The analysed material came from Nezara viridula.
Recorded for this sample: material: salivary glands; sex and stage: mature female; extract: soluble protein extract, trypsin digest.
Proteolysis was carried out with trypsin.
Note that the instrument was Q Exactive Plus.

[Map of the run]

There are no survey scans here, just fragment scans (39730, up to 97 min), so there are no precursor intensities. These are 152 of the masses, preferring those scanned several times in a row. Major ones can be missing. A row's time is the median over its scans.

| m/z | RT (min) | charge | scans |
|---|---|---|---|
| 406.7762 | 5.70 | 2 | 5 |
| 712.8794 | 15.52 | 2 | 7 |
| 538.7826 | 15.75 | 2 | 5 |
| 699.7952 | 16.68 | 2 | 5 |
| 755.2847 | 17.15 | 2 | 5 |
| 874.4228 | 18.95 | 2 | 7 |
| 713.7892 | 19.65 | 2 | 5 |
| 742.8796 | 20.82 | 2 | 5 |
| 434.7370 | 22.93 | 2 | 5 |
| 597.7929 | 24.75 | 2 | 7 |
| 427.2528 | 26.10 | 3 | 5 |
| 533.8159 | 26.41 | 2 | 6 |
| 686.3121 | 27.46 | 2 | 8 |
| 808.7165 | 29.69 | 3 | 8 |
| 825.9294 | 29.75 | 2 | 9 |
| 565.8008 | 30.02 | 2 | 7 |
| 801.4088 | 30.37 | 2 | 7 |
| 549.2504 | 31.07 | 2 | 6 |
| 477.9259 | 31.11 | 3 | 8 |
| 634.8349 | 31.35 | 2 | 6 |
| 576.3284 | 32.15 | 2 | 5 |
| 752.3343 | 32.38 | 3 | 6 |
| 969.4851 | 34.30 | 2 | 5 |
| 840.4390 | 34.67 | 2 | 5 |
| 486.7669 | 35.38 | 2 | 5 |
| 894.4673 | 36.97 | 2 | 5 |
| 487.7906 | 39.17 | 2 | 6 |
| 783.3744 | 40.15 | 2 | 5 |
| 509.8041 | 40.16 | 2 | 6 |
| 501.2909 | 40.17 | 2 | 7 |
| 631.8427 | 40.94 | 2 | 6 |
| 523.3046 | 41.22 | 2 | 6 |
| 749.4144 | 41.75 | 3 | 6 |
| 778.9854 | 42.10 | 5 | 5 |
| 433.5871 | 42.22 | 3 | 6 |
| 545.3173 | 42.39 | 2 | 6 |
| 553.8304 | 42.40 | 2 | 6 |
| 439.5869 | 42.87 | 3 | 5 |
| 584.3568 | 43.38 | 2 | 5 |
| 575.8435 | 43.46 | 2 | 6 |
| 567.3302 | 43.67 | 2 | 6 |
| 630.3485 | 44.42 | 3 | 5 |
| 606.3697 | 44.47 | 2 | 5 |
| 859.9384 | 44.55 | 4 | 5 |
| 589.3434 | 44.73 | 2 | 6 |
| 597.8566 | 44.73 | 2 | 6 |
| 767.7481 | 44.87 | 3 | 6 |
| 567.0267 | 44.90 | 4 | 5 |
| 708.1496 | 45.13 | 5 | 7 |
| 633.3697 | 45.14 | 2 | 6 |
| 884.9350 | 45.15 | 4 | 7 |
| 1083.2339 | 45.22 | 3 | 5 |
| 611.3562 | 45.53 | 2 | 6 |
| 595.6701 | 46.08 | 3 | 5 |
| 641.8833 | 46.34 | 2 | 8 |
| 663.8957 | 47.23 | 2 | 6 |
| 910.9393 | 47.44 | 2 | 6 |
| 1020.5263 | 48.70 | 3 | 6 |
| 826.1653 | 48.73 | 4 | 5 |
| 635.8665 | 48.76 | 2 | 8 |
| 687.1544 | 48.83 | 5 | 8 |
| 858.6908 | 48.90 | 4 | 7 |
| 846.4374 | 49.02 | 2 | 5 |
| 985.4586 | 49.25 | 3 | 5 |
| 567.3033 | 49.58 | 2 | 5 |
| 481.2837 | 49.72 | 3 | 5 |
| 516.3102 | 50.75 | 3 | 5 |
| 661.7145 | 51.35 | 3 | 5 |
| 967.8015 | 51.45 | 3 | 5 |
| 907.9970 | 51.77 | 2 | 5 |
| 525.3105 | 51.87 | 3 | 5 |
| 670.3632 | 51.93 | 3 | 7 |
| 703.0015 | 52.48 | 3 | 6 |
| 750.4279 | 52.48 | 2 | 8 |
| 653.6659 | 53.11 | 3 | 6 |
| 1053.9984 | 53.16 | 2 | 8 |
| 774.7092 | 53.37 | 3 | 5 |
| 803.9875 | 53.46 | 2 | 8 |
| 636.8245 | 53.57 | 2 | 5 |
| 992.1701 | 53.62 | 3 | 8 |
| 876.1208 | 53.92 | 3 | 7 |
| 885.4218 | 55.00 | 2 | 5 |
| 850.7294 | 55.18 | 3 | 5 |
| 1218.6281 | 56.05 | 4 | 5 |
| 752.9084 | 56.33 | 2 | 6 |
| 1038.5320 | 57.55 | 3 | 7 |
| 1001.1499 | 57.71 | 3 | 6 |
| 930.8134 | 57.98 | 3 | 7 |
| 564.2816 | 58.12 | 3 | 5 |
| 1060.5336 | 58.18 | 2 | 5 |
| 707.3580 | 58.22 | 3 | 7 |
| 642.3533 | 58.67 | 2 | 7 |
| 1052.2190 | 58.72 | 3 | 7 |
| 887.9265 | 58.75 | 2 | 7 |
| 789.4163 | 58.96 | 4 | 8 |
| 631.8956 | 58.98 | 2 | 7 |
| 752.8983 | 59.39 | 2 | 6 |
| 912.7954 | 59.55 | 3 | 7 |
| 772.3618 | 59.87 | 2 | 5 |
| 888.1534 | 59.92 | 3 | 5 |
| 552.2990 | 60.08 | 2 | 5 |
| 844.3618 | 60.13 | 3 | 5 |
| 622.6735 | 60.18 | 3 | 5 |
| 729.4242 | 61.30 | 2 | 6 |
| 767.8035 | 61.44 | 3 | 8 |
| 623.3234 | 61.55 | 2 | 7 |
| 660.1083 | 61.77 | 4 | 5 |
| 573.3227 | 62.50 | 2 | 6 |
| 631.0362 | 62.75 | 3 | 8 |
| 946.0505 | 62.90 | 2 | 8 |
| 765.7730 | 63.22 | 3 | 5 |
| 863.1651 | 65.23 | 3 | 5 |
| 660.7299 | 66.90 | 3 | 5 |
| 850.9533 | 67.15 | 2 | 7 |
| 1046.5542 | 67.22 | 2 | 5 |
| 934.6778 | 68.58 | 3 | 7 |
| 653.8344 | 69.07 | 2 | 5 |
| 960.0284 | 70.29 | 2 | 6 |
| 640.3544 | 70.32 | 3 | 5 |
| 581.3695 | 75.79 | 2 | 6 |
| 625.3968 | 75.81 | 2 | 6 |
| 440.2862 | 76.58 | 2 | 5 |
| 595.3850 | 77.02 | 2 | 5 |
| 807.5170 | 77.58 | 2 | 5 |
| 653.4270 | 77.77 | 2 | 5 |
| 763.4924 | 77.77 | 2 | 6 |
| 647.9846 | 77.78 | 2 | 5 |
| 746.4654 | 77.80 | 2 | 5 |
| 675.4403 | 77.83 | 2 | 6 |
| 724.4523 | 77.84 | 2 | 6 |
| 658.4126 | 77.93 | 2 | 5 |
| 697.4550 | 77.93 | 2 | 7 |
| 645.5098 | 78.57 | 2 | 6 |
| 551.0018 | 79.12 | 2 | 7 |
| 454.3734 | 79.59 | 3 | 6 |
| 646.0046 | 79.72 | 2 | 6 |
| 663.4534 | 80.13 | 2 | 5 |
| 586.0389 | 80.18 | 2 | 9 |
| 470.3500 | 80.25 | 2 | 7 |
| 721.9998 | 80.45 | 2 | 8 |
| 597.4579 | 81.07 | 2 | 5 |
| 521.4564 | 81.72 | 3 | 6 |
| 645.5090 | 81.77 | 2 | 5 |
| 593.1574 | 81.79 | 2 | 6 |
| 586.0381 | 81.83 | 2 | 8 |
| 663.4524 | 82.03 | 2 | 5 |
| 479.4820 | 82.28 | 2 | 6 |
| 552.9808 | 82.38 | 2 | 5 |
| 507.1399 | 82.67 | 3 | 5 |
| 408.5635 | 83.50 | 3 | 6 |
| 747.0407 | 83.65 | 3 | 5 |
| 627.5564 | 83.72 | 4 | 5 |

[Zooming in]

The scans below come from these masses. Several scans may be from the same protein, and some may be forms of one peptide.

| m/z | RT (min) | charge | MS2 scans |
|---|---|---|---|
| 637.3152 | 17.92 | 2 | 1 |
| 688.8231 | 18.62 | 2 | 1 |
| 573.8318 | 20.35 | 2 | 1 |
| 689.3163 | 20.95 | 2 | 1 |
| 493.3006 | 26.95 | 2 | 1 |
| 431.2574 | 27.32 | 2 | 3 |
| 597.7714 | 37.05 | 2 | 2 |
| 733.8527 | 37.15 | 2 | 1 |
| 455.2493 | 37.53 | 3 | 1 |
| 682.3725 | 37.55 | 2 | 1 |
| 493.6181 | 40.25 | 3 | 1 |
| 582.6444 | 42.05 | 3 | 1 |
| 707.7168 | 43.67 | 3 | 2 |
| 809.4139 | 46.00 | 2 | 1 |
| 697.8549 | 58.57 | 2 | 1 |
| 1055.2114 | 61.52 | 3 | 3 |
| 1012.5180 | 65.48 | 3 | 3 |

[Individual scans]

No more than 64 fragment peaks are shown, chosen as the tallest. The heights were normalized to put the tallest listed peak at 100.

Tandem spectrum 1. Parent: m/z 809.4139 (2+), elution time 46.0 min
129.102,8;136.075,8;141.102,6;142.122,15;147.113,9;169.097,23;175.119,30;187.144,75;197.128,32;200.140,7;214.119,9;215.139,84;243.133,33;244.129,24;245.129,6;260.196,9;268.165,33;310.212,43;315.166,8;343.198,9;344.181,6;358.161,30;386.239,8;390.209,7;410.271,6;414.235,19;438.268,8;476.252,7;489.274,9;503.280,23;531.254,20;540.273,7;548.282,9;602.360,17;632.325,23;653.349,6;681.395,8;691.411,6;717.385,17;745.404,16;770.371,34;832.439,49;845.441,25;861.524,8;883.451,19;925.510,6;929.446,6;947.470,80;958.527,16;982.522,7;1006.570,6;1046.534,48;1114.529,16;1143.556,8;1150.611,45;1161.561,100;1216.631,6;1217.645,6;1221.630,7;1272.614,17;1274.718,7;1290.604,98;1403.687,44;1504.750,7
Assignments:
147.113 → y1+
260.196 → y2+
503.280 → y4+
632.325 → y5+
745.404 → y6+
832.439 → y7+
947.470 → y8+
1046.534 → y9+
1161.561 → y10+
1290.604 → y11+
1403.687 → y12+
215.139 → b2+
129.102 → y1-H2O+
1143.556 → y10-H2O+
197.128 → b2-H2O+
310.212 → b3-H2O+
653.349 → b6-H2O+
187.144 → a2+
243.133 → IE internal
344.181 → TIE internal
358.161 → IED internal
Best match: LTIEDVDSLENELK
Confidence in the match: 99%

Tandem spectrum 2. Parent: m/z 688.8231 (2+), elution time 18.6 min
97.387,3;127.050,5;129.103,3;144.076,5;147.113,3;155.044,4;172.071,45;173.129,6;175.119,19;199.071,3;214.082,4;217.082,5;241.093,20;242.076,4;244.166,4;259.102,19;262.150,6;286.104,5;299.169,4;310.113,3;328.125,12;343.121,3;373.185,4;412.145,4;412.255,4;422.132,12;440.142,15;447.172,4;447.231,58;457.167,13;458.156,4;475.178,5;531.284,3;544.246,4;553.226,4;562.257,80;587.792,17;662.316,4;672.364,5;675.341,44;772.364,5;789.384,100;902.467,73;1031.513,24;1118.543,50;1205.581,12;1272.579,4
Assignments:
175.119 → y1+
262.150 → y2+
447.231 → y4+
562.257 → y5+
675.341 → y6+
789.384 → y7+
902.467 → y8+
1031.513 → y9+
1118.543 → y10+
1205.581 → y11+
172.071 → b2+
259.102 → b3+
475.178 → b5+
373.185 → y3-NH3+
544.246 → y5-H2O+
772.364 → y7-NH3+
155.044 → b2-NH3+
241.093 → b3-H2O+
242.076 → b3-NH3+
328.125 → b4-H2O+
457.167 → b5-H2O+
458.156 → b5-NH3+
144.076 → a2+
199.071 → SE-H2O internal
217.082 → SE internal
Best match: NGSSELNIDGQSR
Confidence in the match: 99%

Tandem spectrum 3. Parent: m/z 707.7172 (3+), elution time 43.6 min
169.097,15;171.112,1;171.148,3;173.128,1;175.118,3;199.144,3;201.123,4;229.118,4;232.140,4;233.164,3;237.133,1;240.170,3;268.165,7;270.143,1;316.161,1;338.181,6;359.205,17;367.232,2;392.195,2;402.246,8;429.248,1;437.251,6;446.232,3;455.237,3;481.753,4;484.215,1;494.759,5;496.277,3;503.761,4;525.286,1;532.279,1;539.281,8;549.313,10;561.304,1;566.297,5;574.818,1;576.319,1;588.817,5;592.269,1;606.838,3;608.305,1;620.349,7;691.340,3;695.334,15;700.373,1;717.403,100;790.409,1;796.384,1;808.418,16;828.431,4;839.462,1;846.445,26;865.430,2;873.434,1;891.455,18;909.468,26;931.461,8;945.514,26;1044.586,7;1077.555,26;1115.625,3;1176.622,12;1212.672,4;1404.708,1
Assignments:
175.118 → y1+
232.140 → y2+
402.246 → y4+
549.313 → y5+
620.349 → y6+
717.403 → y7+
359.205 → y7++
846.445 → y8+
945.514 → y9+
1044.586 → y10+
1115.625 → y11+
1212.672 → y12+
606.838 → y12++
201.123 → b2+
338.181 → b3+
437.251 → b4+
566.297 → b5+
695.334 → b6+
808.418 → b7+
909.468 → b8+
455.237 → b8++
503.761 → b9++
1077.555 → b10+
539.281 → b10++
1176.622 → b11+
588.817 → b11++
700.373 → y7-NH3+
828.431 → y8-H2O+
790.409 → b7-H2O+
891.455 → b8-H2O+
446.232 → b8-H2O++
494.759 → b9-H2O++
173.128 → a2+
169.097 → PA internal
171.112 → AV internal
171.148 → VV-CO internal
199.144 → VV internal
229.118 → VE internal
237.133 → VH internal
268.165 → PAV internal
270.143 → TPA internal
367.232 → PAVV internal
496.277 → PAVVE internal
Best match: TVHVEEITPAVVEPAFGIGR
Confidence in the match: 99%

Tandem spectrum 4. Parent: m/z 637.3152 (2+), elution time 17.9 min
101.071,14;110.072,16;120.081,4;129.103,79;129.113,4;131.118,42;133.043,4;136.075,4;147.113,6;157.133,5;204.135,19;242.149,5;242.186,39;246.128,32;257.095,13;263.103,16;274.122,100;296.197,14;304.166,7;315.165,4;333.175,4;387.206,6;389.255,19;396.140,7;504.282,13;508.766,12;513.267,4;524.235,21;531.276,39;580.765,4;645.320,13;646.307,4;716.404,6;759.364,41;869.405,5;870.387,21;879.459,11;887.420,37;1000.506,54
Assignments:
147.113 → y1+
204.135 → y2+
333.175 → y3+
531.276 → y5+
645.320 → y6+
759.364 → y7+
887.420 → y8+
1000.506 → y9+
274.122 → b2+
387.206 → b3+
129.103 → y1-H2O+
315.165 → y3-H2O+
513.267 → y5-H2O+
869.405 → y8-H2O+
870.387 → y8-NH3+
246.128 → a2+
242.149 → IQ internal
101.071 → immonium Q
133.043 → immonium C(cam)
Best match: LC[+57.0215]IQNNPTEGK
Confidence in the match: 99%

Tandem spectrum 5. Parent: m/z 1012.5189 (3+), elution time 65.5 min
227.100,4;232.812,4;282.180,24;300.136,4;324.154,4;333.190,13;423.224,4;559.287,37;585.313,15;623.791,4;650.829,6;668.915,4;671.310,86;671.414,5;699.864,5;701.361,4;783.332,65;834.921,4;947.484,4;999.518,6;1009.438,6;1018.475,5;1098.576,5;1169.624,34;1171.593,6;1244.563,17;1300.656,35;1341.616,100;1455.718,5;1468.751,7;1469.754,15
Assignments:
333.190 → y2+
559.287 → y4+
1018.475 → y8+
1244.563 → y10+
1341.616 → y11+
671.310 → y11++
999.518 → b9+
1098.576 → b10+
1169.624 → b11+
1300.656 → b12+
1468.751 → b14+
282.180 → PAL internal
300.136 → AMP internal
324.154 → PPE internal
423.224 → PPEV internal
Best match: LIGDPNLEFVAMPALLPPEVNMDPEWK
Confidence in the match: 90%

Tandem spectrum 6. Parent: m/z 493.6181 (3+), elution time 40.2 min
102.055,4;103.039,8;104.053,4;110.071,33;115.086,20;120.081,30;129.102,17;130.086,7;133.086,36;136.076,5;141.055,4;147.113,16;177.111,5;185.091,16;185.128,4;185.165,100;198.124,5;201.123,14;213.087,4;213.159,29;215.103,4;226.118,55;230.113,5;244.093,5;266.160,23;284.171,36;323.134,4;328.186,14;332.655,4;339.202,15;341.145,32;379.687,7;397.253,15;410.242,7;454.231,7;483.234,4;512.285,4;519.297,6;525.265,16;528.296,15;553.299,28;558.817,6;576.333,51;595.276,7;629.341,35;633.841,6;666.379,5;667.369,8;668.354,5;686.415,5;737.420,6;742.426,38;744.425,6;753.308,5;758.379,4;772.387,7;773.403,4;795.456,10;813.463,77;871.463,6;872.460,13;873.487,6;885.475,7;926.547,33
Assignments:
147.113 → y1+
284.171 → y2+
397.253 → y3+
528.296 → y4+
629.341 → y5+
742.426 → y6+
813.463 → y7+
926.547 → y8+
576.333 → y10++
633.841 → y11++
213.159 → b2+
328.186 → b3+
553.299 → b5+
666.379 → b6+
737.420 → b7+
129.102 → y1-H2O+
130.086 → y1-NH3+
266.160 → y2-H2O+
795.456 → y7-H2O+
519.297 → y9-NH3++
185.165 → a2+
185.091 → DP-CO internal
185.128 → IA internal
198.124 → PQ-CO internal
213.087 → DP internal
215.103 → VD internal
226.118 → PQ internal
339.202 → PQI internal
341.145 → DPQ internal
410.242 → PQIA internal
454.231 → DPQI internal
483.234 → TMLH internal
104.053 → immonium M
110.071 → immonium H
Best match: IVDPQIAITMLHK
Confidence in the match: 99%

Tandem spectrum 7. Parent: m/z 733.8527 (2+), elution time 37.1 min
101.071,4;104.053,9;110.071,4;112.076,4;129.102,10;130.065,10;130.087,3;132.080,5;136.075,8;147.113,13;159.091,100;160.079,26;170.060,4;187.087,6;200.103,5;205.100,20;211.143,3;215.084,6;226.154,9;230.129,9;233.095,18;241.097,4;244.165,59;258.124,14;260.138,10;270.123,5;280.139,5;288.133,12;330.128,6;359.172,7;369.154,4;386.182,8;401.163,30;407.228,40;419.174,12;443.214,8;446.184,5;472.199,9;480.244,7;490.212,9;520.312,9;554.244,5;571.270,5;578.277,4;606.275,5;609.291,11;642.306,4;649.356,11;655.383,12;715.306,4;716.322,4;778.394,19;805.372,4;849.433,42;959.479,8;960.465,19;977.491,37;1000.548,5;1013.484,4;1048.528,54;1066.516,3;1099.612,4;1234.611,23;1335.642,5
Assignments:
147.113 → y1+
244.165 → y2+
407.228 → y3+
520.312 → y4+
649.356 → y5+
778.394 → y6+
849.433 → y7+
977.491 → y8+
1048.528 → y9+
1234.611 → y10+
233.095 → b2+
419.174 → b3+
490.212 → b4+
129.102 → y1-H2O+
130.087 → y1-NH3+
226.154 → y2-H2O+
959.479 → y8-H2O+
960.465 → y8-NH3+
480.244 → y8-H2O++
609.291 → y10-NH3++
215.084 → b2-H2O+
401.163 → b3-H2O+
472.199 → b4-H2O+
205.100 → a2+
200.103 → AQ internal
230.129 → WA-CO internal
258.124 → WA internal
260.138 → TW-CO internal
270.123 → TW-H2O internal
288.133 → TW internal
330.128 → AEE internal
359.172 → TWA internal
386.182 → WAQ internal
443.214 → AEEI internal
101.071 → immonium Q
104.053 → immonium M
136.075 → immonium Y
159.091 → immonium W
Best match: MTWAQAEEIYPK
Confidence in the match: 99%

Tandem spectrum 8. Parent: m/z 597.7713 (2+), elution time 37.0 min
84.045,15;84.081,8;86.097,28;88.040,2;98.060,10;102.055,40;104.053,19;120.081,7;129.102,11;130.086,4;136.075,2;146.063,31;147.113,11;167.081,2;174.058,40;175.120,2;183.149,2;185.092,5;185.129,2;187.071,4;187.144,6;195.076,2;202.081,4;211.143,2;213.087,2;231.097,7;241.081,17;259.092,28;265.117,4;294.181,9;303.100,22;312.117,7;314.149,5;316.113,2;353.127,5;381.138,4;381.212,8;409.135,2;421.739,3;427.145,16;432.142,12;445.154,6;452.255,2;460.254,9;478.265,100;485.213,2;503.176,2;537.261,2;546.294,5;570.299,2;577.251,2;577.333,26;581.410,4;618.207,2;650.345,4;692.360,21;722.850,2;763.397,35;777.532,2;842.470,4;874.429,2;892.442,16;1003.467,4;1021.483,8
Assignments:
147.113 → y1+
294.181 → y2+
381.212 → y3+
478.265 → y4+
577.333 → y5+
692.360 → y6+
763.397 → y7+
892.442 → y8+
1021.483 → y9+
174.058 → b1+
303.100 → b2+
432.142 → b3+
503.176 → b4+
618.207 → b5+
129.102 → y1-H2O+
130.086 → y1-NH3+
460.254 → y4-H2O+
874.429 → y8-H2O+
1003.467 → y9-H2O+
146.063 → a1+
167.081 → PS-H2O internal
185.092 → PS internal
187.071 → AD internal
231.097 → EE-CO internal
241.081 → EE-H2O internal
259.092 → EE internal
316.113 → EAD internal
445.154 → EEAD internal
84.045 → immonium E-H2O
84.081 → immonium K-NH3
88.040 → immonium D
102.055 → immonium E
104.053 → immonium M
120.081 → immonium F
Best match: [+42.0106]-MEEADVPSFK
Confidence in the match: 99%

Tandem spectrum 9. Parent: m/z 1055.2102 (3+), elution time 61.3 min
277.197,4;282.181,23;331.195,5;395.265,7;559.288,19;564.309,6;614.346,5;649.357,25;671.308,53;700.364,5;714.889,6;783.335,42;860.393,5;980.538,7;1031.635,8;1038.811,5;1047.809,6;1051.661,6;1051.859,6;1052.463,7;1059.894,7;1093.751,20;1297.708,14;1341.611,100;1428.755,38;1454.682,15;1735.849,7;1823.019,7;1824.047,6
Relative to scan 5, this peptide measures about 128.07 Da heavier. The peaks in common include that scan's y4+, y11+ and y11++. Shifted by that mass: that scan's b11+ to 1297.708 (b12+ here), b12+ to 1428.755 (b13+ here).
Assignments:
559.288 → y4+
1341.611 → y11+
671.308 → y11++
1454.682 → y12+
1735.849 → y15+
980.538 → b9+
564.309 → b10++
1297.708 → b12+
649.357 → b12++
1428.755 → b13+
714.889 → b13++
1823.019 → b17+
395.265 → b4-NH3+
282.181 → PAL internal
700.364 → PNLEFV internal
Best match: KLIGDPNLEFVAMPALLPPEVNMDPEWK
Confidence in the match: 90%

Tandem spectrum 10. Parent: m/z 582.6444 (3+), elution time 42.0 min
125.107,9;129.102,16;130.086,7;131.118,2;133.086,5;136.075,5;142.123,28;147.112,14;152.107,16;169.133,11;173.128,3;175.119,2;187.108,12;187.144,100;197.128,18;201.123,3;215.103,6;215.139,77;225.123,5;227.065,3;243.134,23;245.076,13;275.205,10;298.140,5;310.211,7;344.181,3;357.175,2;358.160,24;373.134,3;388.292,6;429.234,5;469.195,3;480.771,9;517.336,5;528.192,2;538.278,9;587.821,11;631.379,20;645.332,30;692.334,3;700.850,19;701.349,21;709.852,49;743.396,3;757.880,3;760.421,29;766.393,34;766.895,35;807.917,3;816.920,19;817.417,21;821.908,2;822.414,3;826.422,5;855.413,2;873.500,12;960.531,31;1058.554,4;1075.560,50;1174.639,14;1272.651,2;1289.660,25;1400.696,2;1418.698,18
Against scan 1, this peptide measures about 128.10 Da heavier. Shared peaks include that scan's b2+ and y1+. Shifted by that mass: that scan's y2+ to 388.292 (y3+ here), y4+ to 631.379 (y5+ here), y5+ to 760.421 (y6+ here), y6+ to 873.500 (y7+ here), y7+ to 960.531 (y8+ here).
Assignments:
147.112 → y1+
275.205 → y2+
388.292 → y3+
517.336 → y4+
631.379 → y5+
760.421 → y6+
873.500 → y7+
960.531 → y8+
480.771 → y8++
1075.560 → y9+
538.278 → y9++
1174.639 → y10+
587.821 → y10++
1289.660 → y11+
645.332 → y11++
1418.698 → y12+
709.852 → y12++
766.393 → y13++
816.920 → y14++
215.139 → b2+
129.102 → y1-H2O+
130.086 → y1-NH3+
743.396 → y6-NH3+
1400.696 → y12-H2O+
700.850 → y12-H2O++
701.349 → y12-NH3++
757.880 → y13-NH3++
807.917 → y14-H2O++
197.128 → b2-H2O+
310.211 → b3-H2O+
855.413 → b8-H2O+
187.144 → a2+
173.128 → SL-CO internal
187.108 → DV-CO internal
201.123 → SL internal
215.103 → DV internal
225.123 → IE-H2O internal
227.065 → ED-H2O internal
243.134 → IE internal
245.076 → ED internal
344.181 → TIE internal
357.175 → LEN internal
358.160 → IED internal
373.134 → ENE internal
766.895 → y13++ isotope
817.417 → y14++ isotope
Best match: LTIEDVDSLENELKK
Confidence in the match: 99%

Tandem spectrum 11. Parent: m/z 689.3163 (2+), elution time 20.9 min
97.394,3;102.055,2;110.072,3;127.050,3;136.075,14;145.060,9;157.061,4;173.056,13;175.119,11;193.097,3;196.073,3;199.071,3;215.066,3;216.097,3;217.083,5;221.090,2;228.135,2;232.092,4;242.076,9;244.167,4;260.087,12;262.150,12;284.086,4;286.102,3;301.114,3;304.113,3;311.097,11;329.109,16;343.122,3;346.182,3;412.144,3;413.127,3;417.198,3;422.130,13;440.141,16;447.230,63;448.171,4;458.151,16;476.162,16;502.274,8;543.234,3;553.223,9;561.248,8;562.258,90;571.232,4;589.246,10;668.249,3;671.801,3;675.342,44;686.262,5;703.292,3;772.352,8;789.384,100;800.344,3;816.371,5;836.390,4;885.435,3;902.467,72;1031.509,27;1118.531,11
Relative to scan 2, the neutral mass is about 0.99 Da heavier. Recurring here: that scan's y1+, y2+, y4+, y5+, y6+, y7+, y8+ and y9+. Shifted by that mass: scan 2's b2+ to 173.056, b3+ to 260.087, b5+ to 476.162.
Assignments:
175.119 → y1+
262.150 → y2+
447.230 → y4+
562.258 → y5+
675.342 → y6+
789.384 → y7+
902.467 → y8+
1031.509 → y9+
173.056 → b2+
260.087 → b3+
476.162 → b5+
589.246 → b6+
703.292 → b7+
816.371 → b8+
772.352 → y7-NH3+
885.435 → y8-NH3+
242.076 → b3-H2O+
329.109 → b4-H2O+
458.151 → b5-H2O+
571.232 → b6-H2O+
686.262 → b7-NH3+
145.060 → a2+
232.092 → a3+
561.248 → a6+
199.071 → SE-H2O internal
216.097 → QS internal
217.083 → SE internal
228.135 → LN internal
286.102 → SSE-H2O internal
301.114 → DGQ internal
304.113 → SSE internal
417.198 → SSEL internal
102.055 → immonium E
Best match: N[+0.9840]GSSELNIDGQSR
Confidence in the match: 99%

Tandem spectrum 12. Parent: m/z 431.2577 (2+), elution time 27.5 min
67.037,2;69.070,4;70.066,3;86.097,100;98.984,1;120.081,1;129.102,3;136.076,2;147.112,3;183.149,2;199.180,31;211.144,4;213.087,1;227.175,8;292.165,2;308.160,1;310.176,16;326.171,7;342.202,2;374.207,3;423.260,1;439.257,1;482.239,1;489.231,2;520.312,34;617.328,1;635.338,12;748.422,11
Assignments:
147.112 → y1+
423.260 → y3+
635.338 → y5+
748.422 → y6+
227.175 → b2+
439.257 → b4+
129.102 → y1-H2O+
617.328 → y5-H2O+
199.180 → a2+
183.149 → LP-CO internal
211.144 → LP internal
213.087 → PD internal
326.171 → LPD internal
489.231 → LPDY internal
70.066 → immonium P
86.097 → immonium L/I
136.076 → immonium Y
Best match: LLPDYLK
Confidence in the match: 30%
Competing matches: LLDPYLK (confidence 10%); anything else (confidence 60%)

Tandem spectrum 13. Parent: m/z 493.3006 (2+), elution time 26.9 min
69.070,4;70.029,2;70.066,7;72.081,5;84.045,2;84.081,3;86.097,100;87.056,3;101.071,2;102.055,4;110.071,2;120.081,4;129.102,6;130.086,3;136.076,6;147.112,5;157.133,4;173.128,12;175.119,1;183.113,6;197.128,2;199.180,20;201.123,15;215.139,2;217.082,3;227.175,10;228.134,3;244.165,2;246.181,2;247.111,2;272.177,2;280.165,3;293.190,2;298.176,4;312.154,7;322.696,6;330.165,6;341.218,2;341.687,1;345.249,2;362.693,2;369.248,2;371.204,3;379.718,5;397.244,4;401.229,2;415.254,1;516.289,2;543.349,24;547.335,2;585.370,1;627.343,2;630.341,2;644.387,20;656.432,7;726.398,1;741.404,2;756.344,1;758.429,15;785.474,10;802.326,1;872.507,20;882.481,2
Assignments:
147.112 → y1+
246.181 → y2+
345.249 → y3+
543.349 → y5+
272.177 → y5++
656.432 → y6+
785.474 → y7+
872.507 → y8+
201.123 → b2+
330.165 → b3+
129.102 → y1-H2O+
130.086 → y1-NH3+
215.139 → y4-NH3++
183.113 → b2-H2O+
312.154 → b3-H2O+
173.128 → a2+
217.082 → SE internal
280.165 → PTV-H2O internal
298.176 → PTV internal
397.244 → PTVV internal
70.066 → immonium P
72.081 → immonium V
84.045 → immonium E-H2O
84.081 → immonium K-NH3
86.097 → immonium L/I
102.055 → immonium E
Best match: ISEIPTVVK
Confidence in the match: 99%

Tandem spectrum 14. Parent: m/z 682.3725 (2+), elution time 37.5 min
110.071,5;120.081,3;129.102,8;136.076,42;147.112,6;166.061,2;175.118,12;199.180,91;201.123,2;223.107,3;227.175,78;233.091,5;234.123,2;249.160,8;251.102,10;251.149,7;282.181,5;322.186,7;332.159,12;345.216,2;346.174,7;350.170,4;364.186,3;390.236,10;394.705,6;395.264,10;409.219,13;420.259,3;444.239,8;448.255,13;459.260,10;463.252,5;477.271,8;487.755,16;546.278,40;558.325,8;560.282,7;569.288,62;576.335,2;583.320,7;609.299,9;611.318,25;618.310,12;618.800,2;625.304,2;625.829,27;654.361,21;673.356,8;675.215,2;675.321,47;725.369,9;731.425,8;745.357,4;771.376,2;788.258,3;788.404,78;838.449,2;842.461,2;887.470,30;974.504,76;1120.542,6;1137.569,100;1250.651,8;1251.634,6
Assignments:
175.118 → y1+
322.186 → y2+
409.219 → y3+
546.278 → y4+
675.321 → y5+
788.404 → y6+
394.705 → y6++
887.470 → y7+
444.239 → y7++
974.504 → y8+
487.755 → y8++
1137.569 → y9+
569.288 → y9++
1250.651 → y10+
625.829 → y10++
227.175 → b2+
390.236 → b3+
477.271 → b4+
576.335 → b5+
771.376 → y6-NH3+
1120.542 → y9-NH3+
560.282 → y9-H2O++
459.260 → b4-H2O+
558.325 → b5-H2O+
199.180 → a2+
223.107 → YS-CO internal
233.091 → YS-H2O internal
251.102 → YS internal
332.159 → YSV-H2O internal
346.174 → LYS-H2O internal
350.170 → YSV internal
364.186 → LYS internal
463.252 → LYSV internal
110.071 → immonium H
120.081 → immonium F
136.076 → immonium Y
Best match: ILYSVLEHSFR
Confidence in the match: 99%

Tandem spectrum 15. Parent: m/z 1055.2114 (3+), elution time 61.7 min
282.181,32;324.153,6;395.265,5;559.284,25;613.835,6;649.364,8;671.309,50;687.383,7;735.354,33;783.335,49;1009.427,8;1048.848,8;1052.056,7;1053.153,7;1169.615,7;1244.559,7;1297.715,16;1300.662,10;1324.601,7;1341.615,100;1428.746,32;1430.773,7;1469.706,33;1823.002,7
Same precursor as scan 9 and at about the same time. The peaks in common include that scan's b12+, b12++, b13+, b17+, y4+, y11+ and y11++.
Assignments:
559.284 → y4+
1244.559 → y10+
1341.615 → y11+
671.309 → y11++
613.835 → b11++
1297.715 → b12+
649.364 → b12++
1428.746 → b13+
1823.002 → b17+
1324.601 → y11-NH3+
395.265 → b4-NH3+
282.181 → PAL internal
324.153 → PPE internal
Best match: KLIGDPNLEFVAMPALLPPEVNMDPEWK
Confidence in the match: 60%
Competing matches: anything else (confidence 40%)

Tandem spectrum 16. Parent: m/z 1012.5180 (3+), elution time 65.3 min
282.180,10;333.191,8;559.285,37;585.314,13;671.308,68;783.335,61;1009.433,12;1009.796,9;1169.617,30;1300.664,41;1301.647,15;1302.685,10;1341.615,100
The same precursor as scan 5 and at about the same time. The peaks in common include that scan's b11+, b12+, y2+, y4+, y11+ and y11++.
Assignments:
333.191 → y2+
559.285 → y4+
1341.615 → y11+
671.308 → y11++
1169.617 → b11+
1300.664 → b12+
282.180 → PAL internal
Best match: LIGDPNLEFVAMPALLPPEVNMDPEWK
Confidence in the match: 60%
Competing matches: anything else (confidence 40%)

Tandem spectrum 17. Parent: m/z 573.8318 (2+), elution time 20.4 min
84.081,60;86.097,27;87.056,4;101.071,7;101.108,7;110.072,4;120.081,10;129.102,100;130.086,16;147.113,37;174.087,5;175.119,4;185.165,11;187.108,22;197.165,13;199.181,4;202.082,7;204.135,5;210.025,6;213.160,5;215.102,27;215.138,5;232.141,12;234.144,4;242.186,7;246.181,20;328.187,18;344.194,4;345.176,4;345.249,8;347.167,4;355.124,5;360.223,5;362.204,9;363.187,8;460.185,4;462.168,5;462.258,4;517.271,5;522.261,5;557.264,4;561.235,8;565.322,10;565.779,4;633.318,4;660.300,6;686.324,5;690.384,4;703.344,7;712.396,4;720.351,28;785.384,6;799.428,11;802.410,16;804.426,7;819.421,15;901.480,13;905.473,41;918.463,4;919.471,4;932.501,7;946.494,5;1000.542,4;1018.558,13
Assignments:
147.113 → y1+
246.181 → y2+
345.249 → y3+
690.384 → y6+
804.426 → y7+
905.473 → y8+
1018.558 → y9+
242.186 → b2+
703.344 → b6+
802.410 → b7+
901.480 → b8+
1000.542 → b9+
129.102 → y1-H2O+
130.086 → y1-NH3+
785.384 → b7-NH3+
101.108 → a1+
565.322 → precursor-NH3++
460.185 → NDMV internal
462.168 → TNDM internal
84.081 → immonium K-NH3
86.097 → immonium L/I
87.056 → immonium N
Best match: KITNDMVVVK
Confidence in the match: 99%

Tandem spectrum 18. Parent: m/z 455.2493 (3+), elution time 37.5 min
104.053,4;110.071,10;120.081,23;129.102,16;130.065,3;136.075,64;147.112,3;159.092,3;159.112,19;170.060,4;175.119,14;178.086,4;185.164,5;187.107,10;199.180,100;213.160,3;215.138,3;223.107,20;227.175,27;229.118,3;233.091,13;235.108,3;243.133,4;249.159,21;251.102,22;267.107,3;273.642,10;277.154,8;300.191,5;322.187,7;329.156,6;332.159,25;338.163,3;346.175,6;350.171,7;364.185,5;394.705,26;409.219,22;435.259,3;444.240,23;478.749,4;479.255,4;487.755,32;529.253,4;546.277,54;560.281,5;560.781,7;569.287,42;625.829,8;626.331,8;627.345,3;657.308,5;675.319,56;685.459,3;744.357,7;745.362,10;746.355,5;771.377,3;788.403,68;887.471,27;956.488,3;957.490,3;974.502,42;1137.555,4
Same neutral mass as scan 14, in a different charge state and at about the same time. Shared peaks include scan 14's y6++, y7+, y7++, y8+, y8++, y9+, y9++ and y10++.
Assignments:
175.119 → y1+
322.187 → y2+
409.219 → y3+
546.277 → y4+
273.642 → y4++
675.319 → y5+
338.163 → y5++
788.403 → y6+
394.705 → y6++
887.471 → y7+
444.240 → y7++
974.502 → y8+
487.755 → y8++
1137.555 → y9+
569.287 → y9++
625.829 → y10++
227.175 → b2+
529.253 → y4-NH3+
657.308 → y5-H2O+
329.156 → y5-H2O++
771.377 → y6-NH3+
956.488 → y8-H2O+
478.749 → y8-H2O++
560.281 → y9-H2O++
199.180 → a2+
159.112 → SV-CO internal
185.164 → VL-CO internal
187.107 → SV internal
213.160 → VL internal
215.138 → LE-CO internal
223.107 → YS-CO internal
233.091 → YS-H2O internal
235.108 → SF internal
243.133 → LE internal
249.159 → LY-CO internal
251.102 → YS internal
267.107 → EH internal
277.154 → LY internal
300.191 → SVL internal
332.159 → YSV-H2O internal
346.175 → LYS-H2O internal
350.171 → YSV internal
364.185 → LYS internal
110.071 → immonium H
120.081 → immonium F
136.075 → immonium Y
479.255 → y8-H2O++ isotope
560.781 → y9-H2O++ isotope
626.331 → y10++ isotope
957.490 → y8-H2O+ isotope
Best match: ILYSVLEHSFR
Confidence in the match: 99%

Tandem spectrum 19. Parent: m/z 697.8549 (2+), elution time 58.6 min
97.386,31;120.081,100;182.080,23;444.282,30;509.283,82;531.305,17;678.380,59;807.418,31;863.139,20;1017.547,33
Assignments:
444.282 → y4+
531.305 → y5+
678.380 → y6+
807.418 → y7+
1017.547 → y9+
509.283 → y9++
120.081 → immonium F
Best match: [+42.0106]-MFGPLEFSPTVK
Confidence in the match: 90%

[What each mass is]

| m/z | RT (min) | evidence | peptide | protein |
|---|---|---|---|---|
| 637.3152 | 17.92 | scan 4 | LC[+57.0215]IQNNPTEGK | RRM domain-containing protein (A0A9P0HRR8) |
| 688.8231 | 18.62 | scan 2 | NGSSELNIDGQSR | Glycine--tRNA ligase (A0A9P0H530) |
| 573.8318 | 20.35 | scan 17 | KITNDMVVVK | Glycine--tRNA ligase (A0A9P0H530) |
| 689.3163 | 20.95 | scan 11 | N[+0.9840]GSSELNIDGQSR | Glycine--tRNA ligase (A0A9P0H530) |
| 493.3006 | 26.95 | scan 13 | ISEIPTVVK | Glycine--tRNA ligase (A0A9P0H530) |
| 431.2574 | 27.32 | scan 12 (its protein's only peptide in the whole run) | LLPDYLK (only a guess) | WD repeat-containing protein 63 (A0A9P0MSU7), if the peptide is right (rests on one peptide) |
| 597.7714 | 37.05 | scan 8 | [+42.0106]-MEEADVPSFK | GTP-binding nuclear protein (A0A9P0HMW6) |
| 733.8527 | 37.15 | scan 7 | MTWAQAEEIYPK | Glycine--tRNA ligase (A0A9P0H530) |
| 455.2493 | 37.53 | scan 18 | ILYSVLEHSFR | Glycine--tRNA ligase (A0A9P0H530) |
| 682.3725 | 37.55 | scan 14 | ILYSVLEHSFR | Glycine--tRNA ligase (A0A9P0H530) |
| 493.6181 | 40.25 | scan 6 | IVDPQIAITMLHK | RRM domain-containing protein (A0A9P0HRR8) |
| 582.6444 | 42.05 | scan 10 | LTIEDVDSLENELKK | Glycine--tRNA ligase (A0A9P0H530) |
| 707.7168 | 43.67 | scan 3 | TVHVEEITPAVVEPAFGIGR | Glycine--tRNA ligase (A0A9P0H530) |
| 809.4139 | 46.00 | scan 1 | LTIEDVDSLENELK | Glycine--tRNA ligase (A0A9P0H530) |
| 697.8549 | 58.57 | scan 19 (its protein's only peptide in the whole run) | [+42.0106]-MFGPLEFSPTVK | C2H2-type domain-containing protein (A0A9P0H4X7) (rests on one peptide) |
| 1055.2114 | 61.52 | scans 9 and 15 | KLIGDPNLEFVAMPALLPPEVNMDPEWK | GTP-binding nuclear protein (A0A9P0HMW6) |
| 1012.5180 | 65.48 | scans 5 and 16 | LIGDPNLEFVAMPALLPPEVNMDPEWK | GTP-binding nuclear protein (A0A9P0HMW6) |

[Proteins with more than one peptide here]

- Scans 1, 2, 3, 7, 10, 11, 13, 14, 17 and 18: 8 peptides of Glycine--tRNA ligase (NEZAVI_LOCUS5821, A0A9P0H530). These scans cover residues 519-556, 561-591, 694-702 and 709-720 of its 730 residues.
- Scans 4 and 6: 2 peptides of RRM domain-containing protein (NEZAVI_LOCUS14528, A0A9P0HRR8). These scans cover residues 144-154 and 176-188 of its 402 residues.
- Scans 5, 8 and 9: 3 peptides of GTP-binding nuclear protein (NEZAVI_LOCUS12991, A0A9P0HMW6). These scans cover residues 1-10 and 165-192 of its 214 residues. Scans 15 and 16 may belong here too.